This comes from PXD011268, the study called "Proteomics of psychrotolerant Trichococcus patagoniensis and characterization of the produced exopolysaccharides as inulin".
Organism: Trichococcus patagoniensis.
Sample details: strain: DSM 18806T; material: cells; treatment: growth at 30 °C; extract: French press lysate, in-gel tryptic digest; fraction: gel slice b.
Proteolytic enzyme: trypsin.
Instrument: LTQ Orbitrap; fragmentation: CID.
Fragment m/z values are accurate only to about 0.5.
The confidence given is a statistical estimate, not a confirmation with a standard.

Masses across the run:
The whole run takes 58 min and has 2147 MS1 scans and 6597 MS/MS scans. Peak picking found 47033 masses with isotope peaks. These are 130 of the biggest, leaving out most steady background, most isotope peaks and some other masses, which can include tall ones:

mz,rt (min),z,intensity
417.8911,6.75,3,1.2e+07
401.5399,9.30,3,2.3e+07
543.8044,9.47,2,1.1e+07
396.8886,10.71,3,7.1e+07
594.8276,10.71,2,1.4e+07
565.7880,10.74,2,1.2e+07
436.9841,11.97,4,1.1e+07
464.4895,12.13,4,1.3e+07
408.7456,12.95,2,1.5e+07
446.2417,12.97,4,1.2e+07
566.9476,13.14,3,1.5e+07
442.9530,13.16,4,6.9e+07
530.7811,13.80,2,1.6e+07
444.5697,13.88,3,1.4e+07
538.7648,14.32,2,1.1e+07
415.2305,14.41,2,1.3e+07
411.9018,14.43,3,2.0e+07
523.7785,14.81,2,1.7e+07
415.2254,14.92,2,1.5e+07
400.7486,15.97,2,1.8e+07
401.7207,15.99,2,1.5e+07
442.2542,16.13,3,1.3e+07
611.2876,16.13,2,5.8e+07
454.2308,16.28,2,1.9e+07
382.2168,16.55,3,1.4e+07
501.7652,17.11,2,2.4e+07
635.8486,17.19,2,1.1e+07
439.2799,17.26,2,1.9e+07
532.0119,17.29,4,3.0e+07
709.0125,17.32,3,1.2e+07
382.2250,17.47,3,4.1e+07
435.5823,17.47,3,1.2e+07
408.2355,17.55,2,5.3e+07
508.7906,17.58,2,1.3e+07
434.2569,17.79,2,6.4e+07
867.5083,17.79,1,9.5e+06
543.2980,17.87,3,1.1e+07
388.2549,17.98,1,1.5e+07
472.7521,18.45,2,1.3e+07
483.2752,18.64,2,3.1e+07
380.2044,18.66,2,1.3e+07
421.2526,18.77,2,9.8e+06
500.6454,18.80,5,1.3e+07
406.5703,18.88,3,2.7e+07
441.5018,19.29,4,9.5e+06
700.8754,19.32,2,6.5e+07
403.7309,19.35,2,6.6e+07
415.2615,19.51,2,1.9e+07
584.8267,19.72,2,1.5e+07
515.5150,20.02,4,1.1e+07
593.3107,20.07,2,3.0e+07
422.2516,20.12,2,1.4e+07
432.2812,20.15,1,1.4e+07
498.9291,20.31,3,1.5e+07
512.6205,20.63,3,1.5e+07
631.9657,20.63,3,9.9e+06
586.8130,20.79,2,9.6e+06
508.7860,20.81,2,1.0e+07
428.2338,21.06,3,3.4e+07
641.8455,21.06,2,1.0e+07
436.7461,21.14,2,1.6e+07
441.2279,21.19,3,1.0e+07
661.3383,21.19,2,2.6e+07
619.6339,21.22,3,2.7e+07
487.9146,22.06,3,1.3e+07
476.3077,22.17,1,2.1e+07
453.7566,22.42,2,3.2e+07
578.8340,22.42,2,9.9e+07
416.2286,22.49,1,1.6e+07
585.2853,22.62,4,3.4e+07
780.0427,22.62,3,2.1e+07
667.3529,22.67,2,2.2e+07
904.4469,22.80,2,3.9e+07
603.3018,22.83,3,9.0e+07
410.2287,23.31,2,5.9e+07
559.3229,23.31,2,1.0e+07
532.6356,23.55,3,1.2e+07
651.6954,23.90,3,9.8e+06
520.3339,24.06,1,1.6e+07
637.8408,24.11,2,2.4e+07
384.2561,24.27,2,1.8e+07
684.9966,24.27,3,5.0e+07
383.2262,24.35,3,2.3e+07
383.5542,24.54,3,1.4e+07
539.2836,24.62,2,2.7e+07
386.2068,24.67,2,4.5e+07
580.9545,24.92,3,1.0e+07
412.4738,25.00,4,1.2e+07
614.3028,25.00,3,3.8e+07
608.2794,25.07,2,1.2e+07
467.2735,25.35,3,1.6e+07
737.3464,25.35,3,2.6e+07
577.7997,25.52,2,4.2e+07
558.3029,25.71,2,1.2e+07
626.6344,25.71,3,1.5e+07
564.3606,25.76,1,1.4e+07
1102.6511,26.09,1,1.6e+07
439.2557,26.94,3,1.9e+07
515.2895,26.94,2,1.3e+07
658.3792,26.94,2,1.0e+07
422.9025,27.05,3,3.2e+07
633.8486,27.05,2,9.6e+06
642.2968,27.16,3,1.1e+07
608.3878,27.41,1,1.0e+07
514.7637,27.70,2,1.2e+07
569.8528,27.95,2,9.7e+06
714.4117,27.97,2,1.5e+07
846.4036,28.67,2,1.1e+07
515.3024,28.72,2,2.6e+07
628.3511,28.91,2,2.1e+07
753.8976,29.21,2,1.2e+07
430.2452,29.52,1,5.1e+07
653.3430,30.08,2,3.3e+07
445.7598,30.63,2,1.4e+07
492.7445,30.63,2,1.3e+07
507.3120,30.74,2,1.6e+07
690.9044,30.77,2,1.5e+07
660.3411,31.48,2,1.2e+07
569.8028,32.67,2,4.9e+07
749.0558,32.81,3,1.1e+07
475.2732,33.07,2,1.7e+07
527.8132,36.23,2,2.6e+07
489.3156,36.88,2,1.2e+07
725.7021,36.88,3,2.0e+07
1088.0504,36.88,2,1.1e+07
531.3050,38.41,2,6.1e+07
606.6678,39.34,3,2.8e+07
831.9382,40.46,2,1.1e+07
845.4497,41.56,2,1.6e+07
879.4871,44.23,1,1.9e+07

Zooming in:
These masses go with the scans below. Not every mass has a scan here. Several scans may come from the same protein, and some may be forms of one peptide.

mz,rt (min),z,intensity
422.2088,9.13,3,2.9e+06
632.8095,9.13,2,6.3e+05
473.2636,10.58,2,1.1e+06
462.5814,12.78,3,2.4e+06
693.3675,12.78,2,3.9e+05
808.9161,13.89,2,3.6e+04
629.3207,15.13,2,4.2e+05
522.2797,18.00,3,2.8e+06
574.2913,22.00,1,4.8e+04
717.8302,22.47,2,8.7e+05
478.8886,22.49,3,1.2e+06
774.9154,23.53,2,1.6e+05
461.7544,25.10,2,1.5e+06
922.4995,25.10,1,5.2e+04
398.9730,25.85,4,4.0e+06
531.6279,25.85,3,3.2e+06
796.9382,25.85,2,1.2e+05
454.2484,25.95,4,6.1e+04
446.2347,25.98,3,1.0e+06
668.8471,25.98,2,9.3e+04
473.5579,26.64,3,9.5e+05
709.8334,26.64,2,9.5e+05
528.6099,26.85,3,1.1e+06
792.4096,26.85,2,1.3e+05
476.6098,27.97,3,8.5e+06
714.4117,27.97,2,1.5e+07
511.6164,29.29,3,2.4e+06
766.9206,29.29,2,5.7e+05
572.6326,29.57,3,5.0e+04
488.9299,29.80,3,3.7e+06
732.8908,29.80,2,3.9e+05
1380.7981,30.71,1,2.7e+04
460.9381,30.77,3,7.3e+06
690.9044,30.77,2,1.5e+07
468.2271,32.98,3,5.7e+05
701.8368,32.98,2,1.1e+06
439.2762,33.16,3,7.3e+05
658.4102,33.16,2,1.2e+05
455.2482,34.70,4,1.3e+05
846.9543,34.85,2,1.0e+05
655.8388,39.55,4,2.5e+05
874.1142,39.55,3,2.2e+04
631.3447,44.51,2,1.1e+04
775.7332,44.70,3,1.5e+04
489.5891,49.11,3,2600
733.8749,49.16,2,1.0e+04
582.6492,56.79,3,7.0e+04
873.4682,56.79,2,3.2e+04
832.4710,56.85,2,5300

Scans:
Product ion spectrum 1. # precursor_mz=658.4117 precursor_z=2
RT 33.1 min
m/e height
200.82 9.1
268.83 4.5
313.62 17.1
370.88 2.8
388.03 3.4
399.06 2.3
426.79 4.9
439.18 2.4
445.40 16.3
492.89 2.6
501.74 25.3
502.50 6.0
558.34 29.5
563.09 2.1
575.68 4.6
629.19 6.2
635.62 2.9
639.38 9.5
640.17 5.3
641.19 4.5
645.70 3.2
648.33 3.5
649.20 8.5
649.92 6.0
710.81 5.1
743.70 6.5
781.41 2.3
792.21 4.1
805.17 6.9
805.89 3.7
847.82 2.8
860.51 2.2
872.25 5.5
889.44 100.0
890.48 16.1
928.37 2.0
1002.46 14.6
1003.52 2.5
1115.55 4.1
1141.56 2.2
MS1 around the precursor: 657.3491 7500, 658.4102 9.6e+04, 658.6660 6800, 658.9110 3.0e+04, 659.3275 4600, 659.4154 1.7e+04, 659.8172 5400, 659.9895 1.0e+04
Fragment matches: 388.03 is y3 +VNR; 629.19 is y5 +KI; 792.21 is y6 +Y; 889.44 is y7 +P; 445.40 is y7^2; 1002.46 is y8 +L; 501.74 is y8^2; 1115.55 is y9 +I; 558.34 is y9^2; 200.82 is b2 +SI; 928.37 is b8; 1141.56 is b10 +VN; 649.20 is precursor-H2O^2; 890.48 is y7 isotope; 1003.52 is y8 isotope
Proposed sequence: SIILPYKIVNR
Confidence in the match: 99%
Other possibilities: none close
Source protein: Catabolite control protein A (C8U37_109115, A0A2T5IKK2)

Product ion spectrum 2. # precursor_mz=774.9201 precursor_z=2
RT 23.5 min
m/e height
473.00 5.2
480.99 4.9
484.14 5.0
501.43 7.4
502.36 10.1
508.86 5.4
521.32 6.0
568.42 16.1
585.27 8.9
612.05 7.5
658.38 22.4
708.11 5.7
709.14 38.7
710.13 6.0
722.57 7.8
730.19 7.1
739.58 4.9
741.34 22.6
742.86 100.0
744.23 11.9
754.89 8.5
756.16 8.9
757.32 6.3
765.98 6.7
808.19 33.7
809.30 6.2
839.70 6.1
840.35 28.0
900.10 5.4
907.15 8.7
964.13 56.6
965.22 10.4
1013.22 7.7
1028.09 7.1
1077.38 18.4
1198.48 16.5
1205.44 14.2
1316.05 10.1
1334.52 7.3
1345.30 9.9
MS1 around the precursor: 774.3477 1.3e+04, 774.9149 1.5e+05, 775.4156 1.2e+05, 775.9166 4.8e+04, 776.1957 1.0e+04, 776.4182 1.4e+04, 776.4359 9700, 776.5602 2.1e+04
Fragment matches: 709.14 is y7; 808.19 is y8 +V; 907.15 is y9 +V; 964.13 is y10 +G; 1077.38 is y11 +I; 1205.44 is y12 +Q; 585.27 is b5; 741.34 is b7 +GV; 840.35 is b8 +V; 1198.48 is b12; 710.13 is y7 isotope; 809.30 is y8 isotope; 965.22 is y10 isotope
Proposed sequence: SKQQIGVVGMAVM[Oxidation]GK
Confidence in the match: 95%
Other possibilities: none close
Source protein: 6-phosphogluconate dehydrogenase, decarboxylating (C8U37_10721, A0A2T5ILF1)

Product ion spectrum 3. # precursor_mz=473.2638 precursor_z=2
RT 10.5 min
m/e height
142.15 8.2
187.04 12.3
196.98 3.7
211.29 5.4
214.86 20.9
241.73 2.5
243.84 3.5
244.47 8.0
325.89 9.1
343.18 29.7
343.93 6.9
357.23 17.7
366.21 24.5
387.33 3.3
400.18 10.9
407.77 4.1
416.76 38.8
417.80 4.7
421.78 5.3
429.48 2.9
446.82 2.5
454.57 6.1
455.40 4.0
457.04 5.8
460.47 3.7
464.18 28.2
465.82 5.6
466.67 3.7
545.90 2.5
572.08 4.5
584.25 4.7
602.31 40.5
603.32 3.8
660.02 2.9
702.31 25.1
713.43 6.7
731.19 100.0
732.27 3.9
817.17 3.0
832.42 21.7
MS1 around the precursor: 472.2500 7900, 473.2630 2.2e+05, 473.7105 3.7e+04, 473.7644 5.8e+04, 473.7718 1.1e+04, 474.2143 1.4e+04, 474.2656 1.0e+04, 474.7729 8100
Fragment matches: 400.18 is y3 +RPK; 602.31 is y5 +MA; 731.19 is y6 +E; 366.21 is y6^2; 832.42 is y7 +T; 416.76 is y7^2; 214.86 is b2 +IT; 702.31 is b6; 584.25 is y5-H2O; 713.43 is y6-H2O; 357.23 is y6-H2O^2; 196.98 is b2-H2O; 325.89 is b3-H2O; 457.04 is b4-H2O; 187.04 is a2; 464.18 is precursor-H2O^2; 603.32 is y5 isotope; 732.27 is y6 isotope
Proposed sequence: ITEMARPK
Confidence in the match: 99%
Other possibilities: none close
Source protein: Catabolite control protein A (C8U37_109115, A0A2T5IKK2)

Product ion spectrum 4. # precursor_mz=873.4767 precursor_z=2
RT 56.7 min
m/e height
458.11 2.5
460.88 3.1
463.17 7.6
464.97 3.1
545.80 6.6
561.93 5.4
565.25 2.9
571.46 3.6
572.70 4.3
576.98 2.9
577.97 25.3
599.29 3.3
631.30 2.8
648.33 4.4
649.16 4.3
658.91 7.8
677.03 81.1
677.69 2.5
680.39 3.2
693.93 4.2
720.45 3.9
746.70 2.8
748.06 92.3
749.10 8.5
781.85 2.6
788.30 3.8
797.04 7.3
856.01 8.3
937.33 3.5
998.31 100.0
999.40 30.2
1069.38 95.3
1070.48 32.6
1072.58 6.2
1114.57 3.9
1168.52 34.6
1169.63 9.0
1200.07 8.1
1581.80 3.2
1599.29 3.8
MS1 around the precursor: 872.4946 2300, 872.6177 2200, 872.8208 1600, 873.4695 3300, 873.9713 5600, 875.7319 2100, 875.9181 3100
Fragment matches: 788.30 is y7; 998.31 is y9 +PI; 1069.38 is y10 +A; 1168.52 is y11 +V; 464.97 is b4; 577.97 is b5 +L; 677.03 is b6 +V; 748.06 is b7 +A; 658.91 is b6-H2O; 749.10 is b7 isotope; 999.40 is y9 isotope; 1070.48 is y10 isotope; 1169.63 is y11 isotope
Proposed sequence: DAYDLVAPILEQISAK
Confidence in the match: 90%
Other possibilities: none close
Source protein: 6-phosphogluconate dehydrogenase, decarboxylating (C8U37_10721, A0A2T5ILF1)

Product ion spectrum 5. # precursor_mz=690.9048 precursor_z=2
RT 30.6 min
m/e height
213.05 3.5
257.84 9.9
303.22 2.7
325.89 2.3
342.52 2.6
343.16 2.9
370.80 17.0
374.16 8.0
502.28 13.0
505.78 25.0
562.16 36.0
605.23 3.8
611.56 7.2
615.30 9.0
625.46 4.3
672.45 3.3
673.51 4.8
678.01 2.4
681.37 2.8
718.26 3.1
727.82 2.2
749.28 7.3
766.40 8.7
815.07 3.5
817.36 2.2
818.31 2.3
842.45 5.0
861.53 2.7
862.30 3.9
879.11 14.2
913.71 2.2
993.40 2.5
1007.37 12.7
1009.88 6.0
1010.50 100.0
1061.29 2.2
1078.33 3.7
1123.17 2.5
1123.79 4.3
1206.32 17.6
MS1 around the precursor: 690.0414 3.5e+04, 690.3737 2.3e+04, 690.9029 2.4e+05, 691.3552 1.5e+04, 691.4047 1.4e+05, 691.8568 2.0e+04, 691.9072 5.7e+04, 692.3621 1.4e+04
Fragment matches: 303.22 is y2 +QR; 374.16 is y3 +A; 502.28 is y4 +Q; 615.30 is y5 +I; 842.45 is y7 +NI; 1010.50 is y9 +PA; 505.78 is y9^2; 562.16 is y10^2 +L; 257.84 is b3 +SAV; 766.40 is b8; 1007.37 is b10 +IQ; 1206.32 is b12 +AQ; 993.40 is y9-NH3; 749.28 is b8-NH3; 861.53 is b9-H2O; 862.30 is b9-NH3; 343.16 is a4
Proposed sequence: SAVLPANIIQAQR
Confidence in the match: 99%
Other possibilities: none close
Source protein: 6-phosphogluconate dehydrogenase, decarboxylating (C8U37_10721, A0A2T5ILF1)

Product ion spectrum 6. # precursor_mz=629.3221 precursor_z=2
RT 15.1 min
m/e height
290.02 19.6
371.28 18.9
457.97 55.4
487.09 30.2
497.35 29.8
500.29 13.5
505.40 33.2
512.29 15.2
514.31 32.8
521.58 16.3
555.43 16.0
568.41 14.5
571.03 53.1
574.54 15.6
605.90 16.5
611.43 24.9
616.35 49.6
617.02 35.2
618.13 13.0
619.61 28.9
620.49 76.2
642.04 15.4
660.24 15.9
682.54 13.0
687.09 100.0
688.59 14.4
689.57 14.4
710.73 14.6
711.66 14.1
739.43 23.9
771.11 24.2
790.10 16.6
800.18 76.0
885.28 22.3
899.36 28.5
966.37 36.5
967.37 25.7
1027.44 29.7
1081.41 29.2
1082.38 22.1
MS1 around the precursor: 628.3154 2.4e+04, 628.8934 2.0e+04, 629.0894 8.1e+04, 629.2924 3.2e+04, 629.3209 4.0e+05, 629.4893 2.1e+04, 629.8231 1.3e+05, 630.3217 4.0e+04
Fragment matches: 487.09 is y4; 616.35 is y5 +E; 687.09 is y6 +A; 800.18 is y7 +I; 899.36 is y8 +V; 1027.44 is y9 +Q; 514.31 is y9^2; 457.97 is b4; 571.03 is b5 +I; 642.04 is b6 +A; 771.11 is b7 +E; 885.28 is b8 +N; 620.49 is precursor-H2O^2
Proposed sequence: TEQVIAENPEK
Confidence in the match: 99%
Other possibilities: none close
Source protein: 6-phosphogluconate dehydrogenase, decarboxylating (C8U37_10721, A0A2T5ILF1)

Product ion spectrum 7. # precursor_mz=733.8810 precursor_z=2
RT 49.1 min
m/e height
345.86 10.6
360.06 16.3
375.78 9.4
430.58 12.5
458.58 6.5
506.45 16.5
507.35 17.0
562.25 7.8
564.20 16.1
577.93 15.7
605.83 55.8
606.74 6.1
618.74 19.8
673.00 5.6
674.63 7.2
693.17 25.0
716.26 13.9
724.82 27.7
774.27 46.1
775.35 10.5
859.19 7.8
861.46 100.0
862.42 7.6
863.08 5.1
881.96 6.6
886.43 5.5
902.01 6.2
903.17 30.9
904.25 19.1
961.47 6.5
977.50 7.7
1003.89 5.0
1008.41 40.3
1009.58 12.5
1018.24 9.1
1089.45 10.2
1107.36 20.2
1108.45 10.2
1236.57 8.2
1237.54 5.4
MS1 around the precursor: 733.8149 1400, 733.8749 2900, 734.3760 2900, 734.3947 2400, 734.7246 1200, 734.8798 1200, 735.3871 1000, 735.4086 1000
Fragment matches: 360.06 is y3 +GQR; 507.35 is y4 +F; 564.20 is y5 +G; 774.27 is y7 +PI; 861.46 is y8 +S; 1008.41 is y9 +F; 1236.57 is y11 +DL; 618.74 is y11^2; 345.86 is b3 +MVD; 605.83 is b5 +LF; 693.17 is b6 +S; 903.17 is b8 +PI; 1107.36 is b10 +GF; 1089.45 is b10-H2O; 724.82 is precursor-H2O^2; 606.74 is b5 isotope; 775.35 is y7 isotope; 862.42 is y8 isotope; 904.25 is b8 isotope; 1009.58 is y9 isotope; 1108.45 is b10 isotope; 1237.54 is y11 isotope
Proposed sequence: MVDLFSPIGFGQR
Confidence in the match: 99%
Other possibilities: none close
Source protein: Transcription termination factor Rho (rho, A0A2T5IF47)

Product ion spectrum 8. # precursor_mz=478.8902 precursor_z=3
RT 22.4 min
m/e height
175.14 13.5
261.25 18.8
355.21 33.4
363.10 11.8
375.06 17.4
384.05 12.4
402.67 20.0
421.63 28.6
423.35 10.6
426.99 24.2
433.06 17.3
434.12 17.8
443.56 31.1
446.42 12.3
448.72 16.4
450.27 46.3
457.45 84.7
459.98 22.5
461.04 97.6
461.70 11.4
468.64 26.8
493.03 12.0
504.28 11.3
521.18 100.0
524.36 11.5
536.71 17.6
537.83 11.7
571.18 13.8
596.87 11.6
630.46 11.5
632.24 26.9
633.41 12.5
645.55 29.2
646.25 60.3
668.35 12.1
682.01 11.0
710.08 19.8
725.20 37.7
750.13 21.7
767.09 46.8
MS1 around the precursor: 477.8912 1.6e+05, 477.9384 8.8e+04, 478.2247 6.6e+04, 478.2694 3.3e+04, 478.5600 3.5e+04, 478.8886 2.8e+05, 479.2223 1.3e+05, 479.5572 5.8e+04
Fragment matches: 175.14 is y1 +R; 450.27 is y3 +QM[Oxidation]; 521.18 is y4 +A; 668.35 is y5 +F; 725.20 is y6 +G; 363.10 is y6^2; 426.99 is y7^2 +Q; 710.08 is b6; 767.09 is b7 +G; 384.05 is b7^2; 457.45 is b8^2 +F; 433.06 is y3-NH3; 448.72 is b8-H2O^2; 261.25 is y4^2 or b2; 493.03 is b4-H2O or b9^2
Proposed sequence: IM[Oxidation]SYAQGFAQM[Oxidation]R
Confidence in the match: 99%
Other possibilities: none close
Source protein: 6-phosphogluconate dehydrogenase, decarboxylating (C8U37_10721, A0A2T5ILF1)

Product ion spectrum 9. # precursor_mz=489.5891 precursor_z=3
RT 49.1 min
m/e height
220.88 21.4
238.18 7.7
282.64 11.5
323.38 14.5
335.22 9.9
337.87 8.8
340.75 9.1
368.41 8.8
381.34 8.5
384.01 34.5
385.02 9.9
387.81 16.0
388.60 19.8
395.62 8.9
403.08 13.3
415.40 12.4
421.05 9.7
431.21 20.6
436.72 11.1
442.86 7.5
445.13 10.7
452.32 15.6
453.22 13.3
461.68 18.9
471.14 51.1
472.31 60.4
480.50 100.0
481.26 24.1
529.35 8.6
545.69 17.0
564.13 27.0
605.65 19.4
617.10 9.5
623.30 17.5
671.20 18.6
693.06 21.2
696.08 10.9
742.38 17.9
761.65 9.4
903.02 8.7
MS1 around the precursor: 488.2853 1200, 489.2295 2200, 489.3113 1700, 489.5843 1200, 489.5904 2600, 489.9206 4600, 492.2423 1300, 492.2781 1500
Fragment matches: 564.13 is y5; 282.64 is y5^2; 387.81 is y7^2 +PI; 395.62 is b7^2; 452.32 is b8^2 +I; 480.50 is b9^2 +G; 431.21 is y8^2 or a4
Proposed sequence: MVDLFSPIGFGQR
Confidence in the match: 90%
Other possibilities: none close
Source protein: Transcription termination factor Rho (rho, A0A2T5IF47)

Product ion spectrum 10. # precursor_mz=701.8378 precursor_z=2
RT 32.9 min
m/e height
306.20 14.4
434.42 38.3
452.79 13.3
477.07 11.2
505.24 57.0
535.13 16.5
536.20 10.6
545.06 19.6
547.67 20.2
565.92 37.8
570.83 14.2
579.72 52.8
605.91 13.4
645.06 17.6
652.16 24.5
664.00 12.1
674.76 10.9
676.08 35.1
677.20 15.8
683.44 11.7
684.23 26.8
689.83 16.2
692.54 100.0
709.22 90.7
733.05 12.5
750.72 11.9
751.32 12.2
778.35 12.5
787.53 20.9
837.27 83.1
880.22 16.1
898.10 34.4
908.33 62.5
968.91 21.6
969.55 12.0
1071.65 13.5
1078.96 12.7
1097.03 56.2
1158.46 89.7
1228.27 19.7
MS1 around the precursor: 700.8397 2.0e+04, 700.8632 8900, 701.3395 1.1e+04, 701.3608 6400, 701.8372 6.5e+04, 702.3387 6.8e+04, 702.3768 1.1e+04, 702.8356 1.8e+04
Fragment matches: 306.20 is y2 +MR; 505.24 is y4 +AQ; 652.16 is y5 +F; 709.22 is y6 +G; 837.27 is y7 +Q; 908.33 is y8 +A; 1158.46 is y10 +SY; 579.72 is y10^2; 565.92 is b5; 751.32 is b7 +QG; 898.10 is b8 +F; 969.55 is b9 +A; 1228.27 is b11 +QM; 570.83 is y10-H2O^2; 477.07 is b4-H2O; 880.22 is b8-H2O; 692.54 is precursor-H2O^2
Proposed sequence: IMSYAQGFAQMR
Confidence in the match: 99%
Other possibilities: none close
Source protein: 6-phosphogluconate dehydrogenase, decarboxylating (C8U37_10721, A0A2T5ILF1)

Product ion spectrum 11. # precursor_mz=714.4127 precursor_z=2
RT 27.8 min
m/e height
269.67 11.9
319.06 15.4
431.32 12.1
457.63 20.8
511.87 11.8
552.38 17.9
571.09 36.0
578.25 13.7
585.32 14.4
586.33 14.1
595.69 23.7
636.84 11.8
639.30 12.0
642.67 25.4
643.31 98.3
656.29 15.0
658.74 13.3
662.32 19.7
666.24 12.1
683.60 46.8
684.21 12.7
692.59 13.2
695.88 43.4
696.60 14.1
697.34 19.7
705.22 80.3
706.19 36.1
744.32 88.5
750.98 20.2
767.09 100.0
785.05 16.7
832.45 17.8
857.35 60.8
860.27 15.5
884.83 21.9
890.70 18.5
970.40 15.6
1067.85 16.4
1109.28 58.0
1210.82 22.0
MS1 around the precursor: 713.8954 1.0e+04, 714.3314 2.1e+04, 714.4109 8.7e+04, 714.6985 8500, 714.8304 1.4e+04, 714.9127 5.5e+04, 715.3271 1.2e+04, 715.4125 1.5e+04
Fragment matches: 319.06 is y3 +TAK; 643.31 is y7; 744.32 is y8 +T; 857.35 is y9 +L; 970.40 is y10 +I; 571.09 is b6; 684.21 is b7 +L; 785.05 is b8 +T; 1109.28 is b12; 666.24 is b7-H2O; 705.22 is precursor-H2O^2
Proposed sequence: VAASEILTGPAVTAK
Confidence in the match: 99%
Other possibilities: none close
Source protein: 6-phosphogluconate dehydrogenase, decarboxylating (C8U37_10721, A0A2T5ILF1)

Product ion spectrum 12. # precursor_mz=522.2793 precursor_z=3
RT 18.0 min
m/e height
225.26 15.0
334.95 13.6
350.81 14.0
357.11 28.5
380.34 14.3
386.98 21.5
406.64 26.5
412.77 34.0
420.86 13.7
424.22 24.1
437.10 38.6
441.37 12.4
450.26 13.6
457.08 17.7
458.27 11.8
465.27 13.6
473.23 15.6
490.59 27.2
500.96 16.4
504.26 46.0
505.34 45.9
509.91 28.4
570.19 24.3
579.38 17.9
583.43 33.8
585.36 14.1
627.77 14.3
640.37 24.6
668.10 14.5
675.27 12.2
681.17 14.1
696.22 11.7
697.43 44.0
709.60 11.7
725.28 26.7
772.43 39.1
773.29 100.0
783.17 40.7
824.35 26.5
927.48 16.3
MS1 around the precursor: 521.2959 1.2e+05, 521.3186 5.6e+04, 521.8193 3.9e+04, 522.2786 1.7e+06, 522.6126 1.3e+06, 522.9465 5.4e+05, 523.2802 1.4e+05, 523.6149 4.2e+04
Relative to scan 2, the neutral mass is about 15.99 Da heavier. Shared peaks include scan 2's b5. Moved by the same mass: that scan's y7 to 725.28, y8 to 824.35.
Fragment matches: 450.26 is y4; 668.10 is y6 +M[Oxidation]A; 334.95 is y6^2; 725.28 is y7 +G; 824.35 is y8 +V; 412.77 is y8^2; 675.27 is y13^2; 585.36 is b5; 420.86 is b8^2 +GVV; 504.26 is y5-NH3
Proposed sequence: SKQQIGVVGM[Oxidation]AVM[Oxidation]GK
Confidence in the match: 99%
Other possibilities: none close
Source protein: 6-phosphogluconate dehydrogenase, decarboxylating (C8U37_10721, A0A2T5ILF1)

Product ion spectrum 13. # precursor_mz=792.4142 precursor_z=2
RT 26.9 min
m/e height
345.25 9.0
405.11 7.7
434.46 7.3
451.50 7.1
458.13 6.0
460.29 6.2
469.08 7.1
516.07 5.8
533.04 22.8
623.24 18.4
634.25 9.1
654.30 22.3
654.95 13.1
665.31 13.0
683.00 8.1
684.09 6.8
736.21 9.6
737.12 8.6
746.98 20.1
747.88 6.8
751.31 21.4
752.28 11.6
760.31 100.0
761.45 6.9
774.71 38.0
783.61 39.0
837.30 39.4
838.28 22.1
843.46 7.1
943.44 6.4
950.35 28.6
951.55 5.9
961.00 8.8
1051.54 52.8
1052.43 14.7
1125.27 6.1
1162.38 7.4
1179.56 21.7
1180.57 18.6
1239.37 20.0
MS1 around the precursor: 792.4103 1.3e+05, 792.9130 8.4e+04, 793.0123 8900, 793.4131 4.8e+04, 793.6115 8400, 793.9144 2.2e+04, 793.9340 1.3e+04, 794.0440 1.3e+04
Fragment matches: 345.25 is y3 +VAR; 460.29 is y4 +D; 623.24 is y5 +Y; 736.21 is y6 +I; 837.30 is y7 +T; 950.35 is y8 +I; 1051.54 is y9 +T; 1179.56 is y10 +Q; 654.30 is y11^2 +K; 405.11 is b3 +M[Oxidation]EK; 533.04 is b4 +Q; 634.25 is b5 +T; 746.98 is b6 +I; 1239.37 is b10; 1162.38 is y10-NH3; 516.07 is b4-NH3; 943.44 is b8-H2O; 783.61 is precursor-H2O^2; 747.88 is b6 isotope; 838.28 is y7 isotope; 1052.43 is y9 isotope; 1180.57 is y10 isotope
Proposed sequence: M[Oxidation]EKQTITIYDVAR
Confidence in the match: 99%
Other possibilities: none close
Source protein: Catabolite control protein A (C8U37_109115, A0A2T5IKK2)

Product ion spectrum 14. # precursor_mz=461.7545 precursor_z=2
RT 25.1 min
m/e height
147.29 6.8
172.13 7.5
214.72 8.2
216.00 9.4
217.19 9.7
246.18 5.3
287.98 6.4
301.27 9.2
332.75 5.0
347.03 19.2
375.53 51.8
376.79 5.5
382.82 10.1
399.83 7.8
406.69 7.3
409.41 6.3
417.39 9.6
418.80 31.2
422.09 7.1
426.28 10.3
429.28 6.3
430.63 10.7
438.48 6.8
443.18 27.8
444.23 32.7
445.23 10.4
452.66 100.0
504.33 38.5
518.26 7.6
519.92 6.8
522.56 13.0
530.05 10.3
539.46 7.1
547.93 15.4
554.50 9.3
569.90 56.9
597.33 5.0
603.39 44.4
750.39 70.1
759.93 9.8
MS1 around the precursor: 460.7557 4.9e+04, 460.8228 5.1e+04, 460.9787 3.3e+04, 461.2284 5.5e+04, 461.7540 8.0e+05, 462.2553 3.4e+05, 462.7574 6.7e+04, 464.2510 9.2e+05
Fragment matches: 504.33 is y4; 603.39 is y5 +V; 750.39 is y6 +F; 426.28 is y7^2 +T; 417.39 is y7-H2O^2; 375.53 is y3 or y6^2; 452.66 is precursor-H2O^2
Proposed sequence: ATFVESIR
Confidence in the match: 99%
Other possibilities: none close
Source protein: 6-phosphogluconate dehydrogenase, decarboxylating (C8U37_10721, A0A2T5ILF1)

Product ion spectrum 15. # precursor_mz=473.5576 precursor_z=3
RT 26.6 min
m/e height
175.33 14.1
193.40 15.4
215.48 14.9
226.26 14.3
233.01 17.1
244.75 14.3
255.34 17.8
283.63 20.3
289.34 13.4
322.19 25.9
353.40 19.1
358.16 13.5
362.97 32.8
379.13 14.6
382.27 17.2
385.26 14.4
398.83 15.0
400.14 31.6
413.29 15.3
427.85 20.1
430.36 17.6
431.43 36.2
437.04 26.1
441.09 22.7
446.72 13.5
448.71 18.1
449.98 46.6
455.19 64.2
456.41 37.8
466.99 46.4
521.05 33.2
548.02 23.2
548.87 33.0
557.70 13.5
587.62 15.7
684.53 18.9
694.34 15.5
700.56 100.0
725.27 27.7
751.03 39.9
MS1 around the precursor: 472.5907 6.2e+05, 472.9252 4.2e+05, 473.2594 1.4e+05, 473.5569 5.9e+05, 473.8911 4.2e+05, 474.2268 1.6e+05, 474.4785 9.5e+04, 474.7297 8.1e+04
Relative to scan 8, the neutral mass is about 16.00 Da lighter. The peaks in common include scan 8's y3, y4, y6 and y6^2. Moved by the same mass: scan 8's b6 to 694.34, b7 to 751.03.
Fragment matches: 322.19 is y2 +M[Oxidation]R; 449.98 is y3 +Q; 521.05 is y4 +A; 725.27 is y6 +GF; 362.97 is y6^2; 587.62 is y10^2; 694.34 is b6; 751.03 is b7 +G; 548.87 is b10^2 +FAQ; 548.02 is b5-H2O
Proposed sequence: IMSYAQGFAQM[Oxidation]R
Confidence in the match: 99%
Other possibilities: none close
Source protein: 6-phosphogluconate dehydrogenase, decarboxylating (C8U37_10721, A0A2T5ILF1)

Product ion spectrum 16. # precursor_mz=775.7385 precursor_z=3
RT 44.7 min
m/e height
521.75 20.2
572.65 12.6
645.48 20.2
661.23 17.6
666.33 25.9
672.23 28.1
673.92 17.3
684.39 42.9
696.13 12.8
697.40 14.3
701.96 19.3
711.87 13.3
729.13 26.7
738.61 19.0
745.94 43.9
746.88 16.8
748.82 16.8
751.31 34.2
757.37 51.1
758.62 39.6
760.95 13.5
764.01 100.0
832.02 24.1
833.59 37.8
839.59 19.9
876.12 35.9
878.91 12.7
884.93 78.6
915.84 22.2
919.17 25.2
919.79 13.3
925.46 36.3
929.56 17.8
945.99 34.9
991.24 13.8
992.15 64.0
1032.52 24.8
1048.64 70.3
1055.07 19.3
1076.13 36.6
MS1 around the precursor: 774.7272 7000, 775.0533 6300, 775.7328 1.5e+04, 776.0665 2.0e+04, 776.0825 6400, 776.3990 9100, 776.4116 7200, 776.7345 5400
Fragment matches: 751.31 is y7; 661.23 is y12^2; 745.94 is y14^2 +VA; 884.93 is y16^2 +YD; 992.15 is y18^2 +TI; 1048.64 is y19^2 +I; 738.61 is b13^2; 1032.52 is b19^2; 1076.13 is b20^2 +S
Proposed sequence: QTITIYDVAREANVSMATVSR
Confidence in the match: 99%
Other possibilities: none close
Source protein: Catabolite control protein A (C8U37_109115, A0A2T5IKK2)

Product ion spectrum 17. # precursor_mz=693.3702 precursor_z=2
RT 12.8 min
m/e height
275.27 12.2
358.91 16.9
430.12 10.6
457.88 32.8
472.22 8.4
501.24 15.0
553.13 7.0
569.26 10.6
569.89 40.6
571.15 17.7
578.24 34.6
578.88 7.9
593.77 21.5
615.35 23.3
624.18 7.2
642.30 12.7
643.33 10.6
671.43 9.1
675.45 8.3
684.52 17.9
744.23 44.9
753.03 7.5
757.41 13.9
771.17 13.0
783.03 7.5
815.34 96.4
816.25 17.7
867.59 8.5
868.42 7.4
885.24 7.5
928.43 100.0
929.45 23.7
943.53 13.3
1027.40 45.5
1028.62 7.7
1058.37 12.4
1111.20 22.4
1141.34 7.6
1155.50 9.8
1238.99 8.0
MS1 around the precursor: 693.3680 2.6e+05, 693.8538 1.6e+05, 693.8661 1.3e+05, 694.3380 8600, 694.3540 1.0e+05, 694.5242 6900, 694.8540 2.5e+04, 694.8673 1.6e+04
Against scan 6, this peptide measures about 128.10 Da heavier. Recurring here: scan 6's b4, b5, b6, b7 and b8. Shifted by that mass: scan 6's y4 to 615.35 (y5 here), y5 to 744.23 (y6 here), y6 to 815.34 (y7 here), y7 to 928.43 (y8 here), y8 to 1027.40 (y9 here).
Fragment matches: 275.27 is y2 +KK; 501.24 is y4 +PE; 615.35 is y5 +N; 744.23 is y6 +E; 815.34 is y7 +A; 928.43 is y8 +I; 1027.40 is y9 +V; 1155.50 is y10 +Q; 578.24 is y10^2; 358.91 is b3 +TEQ; 457.88 is b4 +V; 571.15 is b5 +I; 642.30 is b6 +A; 771.17 is b7 +E; 885.24 is b8 +N; 1111.20 is b10 +PE; 569.26 is y10-H2O^2; 553.13 is b5-H2O; 624.18 is b6-H2O; 753.03 is b7-H2O; 430.12 is a4; 684.52 is precursor-H2O^2; 816.25 is y7 isotope; 929.45 is y8 isotope
Proposed sequence: TEQVIAENPEKK
Confidence in the match: 99%
Other possibilities: none close
Source protein: 6-phosphogluconate dehydrogenase, decarboxylating (C8U37_10721, A0A2T5ILF1)

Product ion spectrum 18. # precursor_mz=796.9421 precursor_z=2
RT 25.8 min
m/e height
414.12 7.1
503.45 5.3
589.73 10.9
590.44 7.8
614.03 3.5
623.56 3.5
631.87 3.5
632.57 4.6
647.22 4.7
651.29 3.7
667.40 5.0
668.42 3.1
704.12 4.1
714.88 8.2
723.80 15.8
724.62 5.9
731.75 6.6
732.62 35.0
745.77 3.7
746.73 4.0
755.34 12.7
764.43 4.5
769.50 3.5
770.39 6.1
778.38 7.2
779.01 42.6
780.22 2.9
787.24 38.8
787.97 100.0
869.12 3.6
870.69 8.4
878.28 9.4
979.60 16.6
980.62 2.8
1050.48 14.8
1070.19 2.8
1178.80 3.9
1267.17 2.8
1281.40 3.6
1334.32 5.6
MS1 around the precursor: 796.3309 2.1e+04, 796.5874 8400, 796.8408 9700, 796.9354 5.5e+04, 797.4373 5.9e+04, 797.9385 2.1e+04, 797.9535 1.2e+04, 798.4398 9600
Fragment matches: 503.45 is y4; 632.57 is y5 +E; 878.28 is y7 +FV; 979.60 is y8 +T; 1050.48 is y9 +A; 1178.80 is y10 +K; 704.12 is y12^2 +LD; 732.62 is y13^2 +G; 714.88 is b13-H2O^2; 589.73 is y10^2 or b11^2; 723.80 is b13^2 or y13-H2O^2; 787.97 is precursor-H2O^2; 980.62 is y8 isotope
Proposed sequence: EGLDKATFVESIRK
Confidence in the match: 99%
Other possibilities: none close
Source protein: 6-phosphogluconate dehydrogenase, decarboxylating (C8U37_10721, A0A2T5ILF1)

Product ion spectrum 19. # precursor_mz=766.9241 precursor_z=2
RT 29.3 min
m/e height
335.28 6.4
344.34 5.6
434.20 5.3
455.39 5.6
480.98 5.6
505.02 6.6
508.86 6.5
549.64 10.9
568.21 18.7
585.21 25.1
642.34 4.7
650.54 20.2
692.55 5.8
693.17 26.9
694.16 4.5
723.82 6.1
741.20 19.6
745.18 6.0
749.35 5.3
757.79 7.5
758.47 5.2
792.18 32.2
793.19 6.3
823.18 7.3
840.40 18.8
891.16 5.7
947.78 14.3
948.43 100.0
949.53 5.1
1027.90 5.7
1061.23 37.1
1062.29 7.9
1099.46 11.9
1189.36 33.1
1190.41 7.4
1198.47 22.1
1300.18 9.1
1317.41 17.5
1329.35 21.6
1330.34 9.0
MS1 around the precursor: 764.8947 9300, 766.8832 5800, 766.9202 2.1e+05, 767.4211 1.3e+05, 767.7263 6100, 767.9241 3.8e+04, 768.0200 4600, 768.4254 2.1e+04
Compared with scan 2, this peptide measures about 15.99 Da lighter. The peaks in common include that scan's b5, b7, b8 and b12. Shifted by that mass: scan 2's y7 to 693.17, y8 to 792.18, y9 to 891.16, y10 to 948.43, y11 to 1061.23.
Fragment matches: 434.20 is y4; 505.02 is y5 +A; 693.17 is y7 +GM; 792.18 is y8 +V; 891.16 is y9 +V; 948.43 is y10 +G; 1061.23 is y11 +I; 1189.36 is y12 +Q; 1317.41 is y13 +Q; 585.21 is b5; 642.34 is b6 +G; 741.20 is b7 +V; 840.40 is b8 +V; 1099.46 is b11 +GMA; 1198.47 is b12 +V; 1329.35 is b13 +M; 568.21 is b5-NH3; 823.18 is b8-NH3; 757.79 is precursor-H2O^2; 694.16 is y7 isotope; 793.19 is y8 isotope; 949.53 is y10 isotope; 1062.29 is y11 isotope; 1190.41 is y12 isotope; 1330.34 is b13 isotope
Proposed sequence: SKQQIGVVGMAVMGK
Confidence in the match: 99%
Other possibilities: none close
Source protein: 6-phosphogluconate dehydrogenase, decarboxylating (C8U37_10721, A0A2T5ILF1)

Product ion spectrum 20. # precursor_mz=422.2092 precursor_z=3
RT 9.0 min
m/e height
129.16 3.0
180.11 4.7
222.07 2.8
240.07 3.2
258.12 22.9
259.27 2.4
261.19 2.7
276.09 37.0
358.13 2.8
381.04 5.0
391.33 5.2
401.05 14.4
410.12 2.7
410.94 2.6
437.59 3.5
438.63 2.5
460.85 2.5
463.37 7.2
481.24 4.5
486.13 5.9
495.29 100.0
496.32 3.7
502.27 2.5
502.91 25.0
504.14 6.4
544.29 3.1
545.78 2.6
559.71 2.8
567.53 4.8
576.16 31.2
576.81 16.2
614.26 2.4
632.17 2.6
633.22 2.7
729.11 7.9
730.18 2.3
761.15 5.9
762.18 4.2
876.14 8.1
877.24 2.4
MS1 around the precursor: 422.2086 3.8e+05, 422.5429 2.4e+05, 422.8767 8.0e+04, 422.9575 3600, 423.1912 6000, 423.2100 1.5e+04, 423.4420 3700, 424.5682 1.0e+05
Fragment matches: 276.09 is y2 +EK; 633.22 is y5 +EID; 502.91 is y8^2 +NKE; 576.16 is y9^2 +M[Oxidation]; 261.19 is b2 +IM[Oxidation]; 632.17 is b5 +NKE; 761.15 is b6 +E; 381.04 is b6^2; 495.29 is b8^2 +ID; 559.71 is b9^2 +E; 258.12 is y2-H2O
Proposed sequence: IM[Oxidation]NKEEIDEK
Confidence in the match: 99%
Other possibilities: none close
Source protein: Catabolite control protein A (C8U37_109115, A0A2T5IKK2)

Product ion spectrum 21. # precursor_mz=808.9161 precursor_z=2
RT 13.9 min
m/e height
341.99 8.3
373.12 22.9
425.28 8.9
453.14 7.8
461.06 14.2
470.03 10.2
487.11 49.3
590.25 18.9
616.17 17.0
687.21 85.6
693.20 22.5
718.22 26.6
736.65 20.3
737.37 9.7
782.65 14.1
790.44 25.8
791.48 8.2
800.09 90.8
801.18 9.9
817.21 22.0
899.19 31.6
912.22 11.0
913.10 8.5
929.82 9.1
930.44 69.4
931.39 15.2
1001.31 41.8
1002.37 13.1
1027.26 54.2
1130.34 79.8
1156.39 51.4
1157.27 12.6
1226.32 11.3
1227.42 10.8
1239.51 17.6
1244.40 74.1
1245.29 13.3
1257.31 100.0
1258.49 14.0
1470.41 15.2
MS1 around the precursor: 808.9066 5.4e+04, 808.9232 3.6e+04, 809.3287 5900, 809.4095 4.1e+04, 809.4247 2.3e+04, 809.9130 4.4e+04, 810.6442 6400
Compared with scan 6, the neutral mass is about 359.19 Da heavier. Shared peaks include that scan's y4, y5, y6, y8 and y9. Shifted by that mass: that scan's b4 to 817.21 (b8 here), b5 to 930.44 (b9 here), b6 to 1001.31 (b10 here), b7 to 1130.34 (b11 here), b8 to 1244.40 (b12 here).
Fragment matches: 373.12 is y3 +PEK; 487.11 is y4 +N; 616.17 is y5 +E; 687.21 is y6 +A; 899.19 is y8 +VI; 1027.26 is y9 +Q; 1156.39 is y10 +E; 1257.31 is y11 +T; 693.20 is y12^2 +K; 736.65 is y13^2 +S; 461.06 is b5; 590.25 is b6 +E; 718.22 is b7 +Q; 817.21 is b8 +V; 930.44 is b9 +I; 1001.31 is b10 +A; 1130.34 is b11 +E; 1244.40 is b12 +N; 1470.41 is b14 +PE; 470.03 is y4-NH3; 1239.51 is y11-H2O; 341.99 is b4-H2O; 912.22 is b9-H2O; 1226.32 is b12-H2O; 931.39 is b9 isotope; 1002.37 is b10 isotope; 1157.27 is y10 isotope; 1245.29 is b12 isotope; 1258.49 is y11 isotope
Proposed sequence: SGSKTEQVIAENPEK
Confidence in the match: 99%
Other possibilities: none close
Source protein: 6-phosphogluconate dehydrogenase, decarboxylating (C8U37_10721, A0A2T5ILF1)

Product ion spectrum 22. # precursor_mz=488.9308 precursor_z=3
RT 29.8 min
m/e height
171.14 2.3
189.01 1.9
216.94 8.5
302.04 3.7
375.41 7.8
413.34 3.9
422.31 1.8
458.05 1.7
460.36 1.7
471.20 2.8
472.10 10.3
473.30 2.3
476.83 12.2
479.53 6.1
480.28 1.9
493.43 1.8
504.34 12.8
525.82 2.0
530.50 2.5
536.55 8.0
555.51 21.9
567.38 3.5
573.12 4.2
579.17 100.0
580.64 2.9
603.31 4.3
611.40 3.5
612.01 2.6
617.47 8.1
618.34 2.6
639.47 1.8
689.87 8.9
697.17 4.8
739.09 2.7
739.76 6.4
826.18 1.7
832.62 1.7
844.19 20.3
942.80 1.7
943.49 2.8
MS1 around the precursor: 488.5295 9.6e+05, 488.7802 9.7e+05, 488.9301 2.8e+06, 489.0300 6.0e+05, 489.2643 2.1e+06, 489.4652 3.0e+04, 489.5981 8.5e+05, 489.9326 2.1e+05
Fragment matches: 375.41 is y3 +SIR; 504.34 is y4 +E; 603.31 is y5 +V; 525.82 is y9^2; 943.49 is b9-H2O
Proposed sequence: EGLDKATFVESIR
Confidence in the match: 90%
Other possibilities: none close
Source protein: 6-phosphogluconate dehydrogenase, decarboxylating (C8U37_10721, A0A2T5ILF1)

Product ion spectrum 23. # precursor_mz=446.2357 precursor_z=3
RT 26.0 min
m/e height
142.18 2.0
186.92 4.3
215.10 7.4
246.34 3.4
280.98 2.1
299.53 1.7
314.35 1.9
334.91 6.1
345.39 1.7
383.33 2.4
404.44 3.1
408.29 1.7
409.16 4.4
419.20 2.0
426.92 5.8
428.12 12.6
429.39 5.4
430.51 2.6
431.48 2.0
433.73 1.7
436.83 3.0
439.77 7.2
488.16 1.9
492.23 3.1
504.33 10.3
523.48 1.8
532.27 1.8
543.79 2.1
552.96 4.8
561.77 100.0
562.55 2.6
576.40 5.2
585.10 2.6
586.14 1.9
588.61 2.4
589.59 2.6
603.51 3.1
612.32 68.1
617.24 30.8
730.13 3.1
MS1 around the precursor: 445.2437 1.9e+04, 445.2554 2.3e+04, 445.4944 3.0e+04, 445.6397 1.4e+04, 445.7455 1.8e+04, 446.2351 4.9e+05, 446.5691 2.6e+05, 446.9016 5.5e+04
Fragment matches: 409.16 is y3 +FSR; 383.33 is y6^2 +RAE; 439.77 is y7^2 +L; 504.33 is y8^2 +E; 561.77 is y9^2 +D; 612.32 is y10^2 +T; 215.10 is b2 +IT
Proposed sequence: ITDELRAEFSR
Confidence in the match: 98%
Other possibilities: none close
Source protein: Catabolite control protein A (C8U37_109115, A0A2T5IKK2)

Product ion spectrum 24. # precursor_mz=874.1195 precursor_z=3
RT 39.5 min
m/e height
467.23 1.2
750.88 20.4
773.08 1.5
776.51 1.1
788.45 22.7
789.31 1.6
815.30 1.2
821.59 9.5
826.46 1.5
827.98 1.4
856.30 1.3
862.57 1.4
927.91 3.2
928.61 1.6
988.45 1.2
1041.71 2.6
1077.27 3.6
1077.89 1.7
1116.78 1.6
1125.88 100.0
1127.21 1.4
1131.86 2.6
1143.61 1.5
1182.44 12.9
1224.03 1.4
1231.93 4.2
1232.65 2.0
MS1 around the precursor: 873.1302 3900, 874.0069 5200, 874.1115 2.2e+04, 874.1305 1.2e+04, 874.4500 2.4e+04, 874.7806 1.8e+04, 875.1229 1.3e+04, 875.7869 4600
Fragment matches: 927.91 is y15^2; 1041.71 is y17^2 +NI; 1077.27 is y18^2 +A; 1125.88 is y19^2 +P; 750.88 is y19^3; 1182.44 is y20^2 +L; 788.45 is y20^3; 1231.93 is y21^2 +V
Proposed sequence: SAVLPANIIQAQRDYFGAHTYER
Confidence in the match: 90%
Other possibilities: none close
Source protein: 6-phosphogluconate dehydrogenase, decarboxylating (C8U37_10721, A0A2T5ILF1)

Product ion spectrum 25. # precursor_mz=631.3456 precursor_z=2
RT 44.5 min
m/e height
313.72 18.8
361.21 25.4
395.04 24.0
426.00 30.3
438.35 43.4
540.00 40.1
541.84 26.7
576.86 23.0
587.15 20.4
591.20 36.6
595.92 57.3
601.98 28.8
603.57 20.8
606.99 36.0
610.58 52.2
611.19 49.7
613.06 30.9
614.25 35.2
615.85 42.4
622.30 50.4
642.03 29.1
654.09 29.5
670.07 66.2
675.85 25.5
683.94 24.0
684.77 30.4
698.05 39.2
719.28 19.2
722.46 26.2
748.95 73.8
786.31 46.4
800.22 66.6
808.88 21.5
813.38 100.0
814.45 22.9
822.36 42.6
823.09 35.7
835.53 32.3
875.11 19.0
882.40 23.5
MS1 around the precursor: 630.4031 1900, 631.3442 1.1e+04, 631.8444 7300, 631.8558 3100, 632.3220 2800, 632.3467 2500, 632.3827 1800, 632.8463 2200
Fragment matches: 591.20 is y5; 722.46 is y6 +M; 835.53 is y7 +L; 786.31 is b7; 622.30 is precursor-H2O^2
Proposed sequence: DVVILMDSLTR
Confidence in the match: 90%
Other possibilities: none close
Source protein: Transcription termination factor Rho (rho, A0A2T5IF47)

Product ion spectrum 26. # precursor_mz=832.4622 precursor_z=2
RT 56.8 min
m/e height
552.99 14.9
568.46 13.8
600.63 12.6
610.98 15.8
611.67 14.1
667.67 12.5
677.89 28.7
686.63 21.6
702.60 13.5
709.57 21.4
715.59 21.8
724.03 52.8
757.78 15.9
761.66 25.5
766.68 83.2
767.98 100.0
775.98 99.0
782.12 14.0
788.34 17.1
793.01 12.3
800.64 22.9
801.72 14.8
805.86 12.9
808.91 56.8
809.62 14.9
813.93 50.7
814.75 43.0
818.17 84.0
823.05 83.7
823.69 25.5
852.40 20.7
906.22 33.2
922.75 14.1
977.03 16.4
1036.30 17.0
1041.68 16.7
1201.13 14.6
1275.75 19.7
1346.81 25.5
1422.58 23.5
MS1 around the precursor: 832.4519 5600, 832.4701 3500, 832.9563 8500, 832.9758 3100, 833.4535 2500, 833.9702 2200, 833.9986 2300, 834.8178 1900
Fragment matches: no ion series assigned
Proposed sequence: no peptide assigned

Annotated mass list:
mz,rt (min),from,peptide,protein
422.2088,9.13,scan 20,IM[Oxidation]NKEEIDEK,Catabolite control protein A (A0A2T5IKK2)
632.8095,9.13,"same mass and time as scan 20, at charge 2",IM[Oxidation]NKEEIDEK,Catabolite control protein A (A0A2T5IKK2)
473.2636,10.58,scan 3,ITEMARPK,Catabolite control protein A (A0A2T5IKK2)
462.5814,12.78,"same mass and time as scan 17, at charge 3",TEQVIAENPEKK,"6-phosphogluconate dehydrogenase, decarboxylating (A0A2T5ILF1)"
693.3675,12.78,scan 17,TEQVIAENPEKK,"6-phosphogluconate dehydrogenase, decarboxylating (A0A2T5ILF1)"
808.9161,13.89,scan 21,SGSKTEQVIAENPEK,"6-phosphogluconate dehydrogenase, decarboxylating (A0A2T5ILF1)"
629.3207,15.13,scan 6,TEQVIAENPEK,"6-phosphogluconate dehydrogenase, decarboxylating (A0A2T5ILF1)"
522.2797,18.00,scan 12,SKQQIGVVGM[Oxidation]AVM[Oxidation]GK,"6-phosphogluconate dehydrogenase, decarboxylating (A0A2T5ILF1)"
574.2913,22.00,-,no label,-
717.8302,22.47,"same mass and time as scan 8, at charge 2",IM[Oxidation]SYAQGFAQM[Oxidation]R,"6-phosphogluconate dehydrogenase, decarboxylating (A0A2T5ILF1)"
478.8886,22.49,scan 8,IM[Oxidation]SYAQGFAQM[Oxidation]R,"6-phosphogluconate dehydrogenase, decarboxylating (A0A2T5ILF1)"
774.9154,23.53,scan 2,SKQQIGVVGMAVM[Oxidation]GK,"6-phosphogluconate dehydrogenase, decarboxylating (A0A2T5ILF1)"
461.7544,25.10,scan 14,ATFVESIR,"6-phosphogluconate dehydrogenase, decarboxylating (A0A2T5ILF1)"
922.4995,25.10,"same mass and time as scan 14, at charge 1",ATFVESIR,"6-phosphogluconate dehydrogenase, decarboxylating (A0A2T5ILF1)"
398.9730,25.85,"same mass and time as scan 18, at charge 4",EGLDKATFVESIRK,"6-phosphogluconate dehydrogenase, decarboxylating (A0A2T5ILF1)"
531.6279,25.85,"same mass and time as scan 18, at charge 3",EGLDKATFVESIRK,"6-phosphogluconate dehydrogenase, decarboxylating (A0A2T5ILF1)"
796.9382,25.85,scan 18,EGLDKATFVESIRK,"6-phosphogluconate dehydrogenase, decarboxylating (A0A2T5ILF1)"
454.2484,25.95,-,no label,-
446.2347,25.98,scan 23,ITDELRAEFSR,Catabolite control protein A (A0A2T5IKK2)
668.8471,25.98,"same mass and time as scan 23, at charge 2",ITDELRAEFSR,Catabolite control protein A (A0A2T5IKK2)
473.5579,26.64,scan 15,IMSYAQGFAQM[Oxidation]R,"6-phosphogluconate dehydrogenase, decarboxylating (A0A2T5ILF1)"
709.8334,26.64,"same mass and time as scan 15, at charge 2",IMSYAQGFAQM[Oxidation]R,"6-phosphogluconate dehydrogenase, decarboxylating (A0A2T5ILF1)"
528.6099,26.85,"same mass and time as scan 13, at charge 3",M[Oxidation]EKQTITIYDVAR,Catabolite control protein A (A0A2T5IKK2)
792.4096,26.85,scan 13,M[Oxidation]EKQTITIYDVAR,Catabolite control protein A (A0A2T5IKK2)
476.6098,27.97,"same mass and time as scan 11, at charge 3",VAASEILTGPAVTAK,"6-phosphogluconate dehydrogenase, decarboxylating (A0A2T5ILF1)"
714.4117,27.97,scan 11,VAASEILTGPAVTAK,"6-phosphogluconate dehydrogenase, decarboxylating (A0A2T5ILF1)"
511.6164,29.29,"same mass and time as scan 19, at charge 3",SKQQIGVVGMAVMGK,"6-phosphogluconate dehydrogenase, decarboxylating (A0A2T5ILF1)"
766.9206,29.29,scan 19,SKQQIGVVGMAVMGK,"6-phosphogluconate dehydrogenase, decarboxylating (A0A2T5ILF1)"
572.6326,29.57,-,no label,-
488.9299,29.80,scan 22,EGLDKATFVESIR,"6-phosphogluconate dehydrogenase, decarboxylating (A0A2T5ILF1)"
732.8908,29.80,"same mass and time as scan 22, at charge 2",EGLDKATFVESIR,"6-phosphogluconate dehydrogenase, decarboxylating (A0A2T5ILF1)"
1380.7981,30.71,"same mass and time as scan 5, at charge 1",SAVLPANIIQAQR,"6-phosphogluconate dehydrogenase, decarboxylating (A0A2T5ILF1)"
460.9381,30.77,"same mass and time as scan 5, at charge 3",SAVLPANIIQAQR,"6-phosphogluconate dehydrogenase, decarboxylating (A0A2T5ILF1)"
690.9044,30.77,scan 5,SAVLPANIIQAQR,"6-phosphogluconate dehydrogenase, decarboxylating (A0A2T5ILF1)"
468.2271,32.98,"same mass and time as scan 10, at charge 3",IMSYAQGFAQMR,"6-phosphogluconate dehydrogenase, decarboxylating (A0A2T5ILF1)"
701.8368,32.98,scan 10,IMSYAQGFAQMR,"6-phosphogluconate dehydrogenase, decarboxylating (A0A2T5ILF1)"
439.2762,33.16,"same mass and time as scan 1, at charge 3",SIILPYKIVNR,Catabolite control protein A (A0A2T5IKK2)
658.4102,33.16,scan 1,SIILPYKIVNR,Catabolite control protein A (A0A2T5IKK2)
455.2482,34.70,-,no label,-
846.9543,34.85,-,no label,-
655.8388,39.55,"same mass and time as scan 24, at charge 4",SAVLPANIIQAQRDYFGAHTYER,"6-phosphogluconate dehydrogenase, decarboxylating (A0A2T5ILF1)"
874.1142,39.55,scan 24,SAVLPANIIQAQRDYFGAHTYER,"6-phosphogluconate dehydrogenase, decarboxylating (A0A2T5ILF1)"
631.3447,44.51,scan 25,DVVILMDSLTR,rho
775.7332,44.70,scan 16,QTITIYDVAREANVSMATVSR,Catabolite control protein A (A0A2T5IKK2)
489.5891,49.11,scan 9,MVDLFSPIGFGQR,rho
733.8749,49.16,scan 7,MVDLFSPIGFGQR,rho
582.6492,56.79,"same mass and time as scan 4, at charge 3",DAYDLVAPILEQISAK,"6-phosphogluconate dehydrogenase, decarboxylating (A0A2T5ILF1)"
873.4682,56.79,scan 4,DAYDLVAPILEQISAK,"6-phosphogluconate dehydrogenase, decarboxylating (A0A2T5ILF1)"
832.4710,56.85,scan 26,no label,-

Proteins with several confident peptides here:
- Scans 1, 3, 13, 16, 20 and 23: 6 peptides of Catabolite control protein A (C8U37_109115, A0A2T5IKK2). These scans cover residues 1-24, 130-140, 280-287 and 309-329 of its 336 residues.
- Scans 2, 4, 5, 6, 8, 10, 11, 12, 14, 15, 17, 18, 19, 21, 22 and 24: 12 peptides of 6-phosphogluconate dehydrogenase, decarboxylating (C8U37_10721, A0A2T5ILF1). These scans cover residues 2-16, 35-50, 147-162, 298-326, 333-344 and 436-458 of its 478 residues.
- Scans 7, 9 and 25: 2 peptides of Transcription termination factor Rho (rho, A0A2T5IF47). These scans cover residues 161-173 and 259-269 of its 419 residues.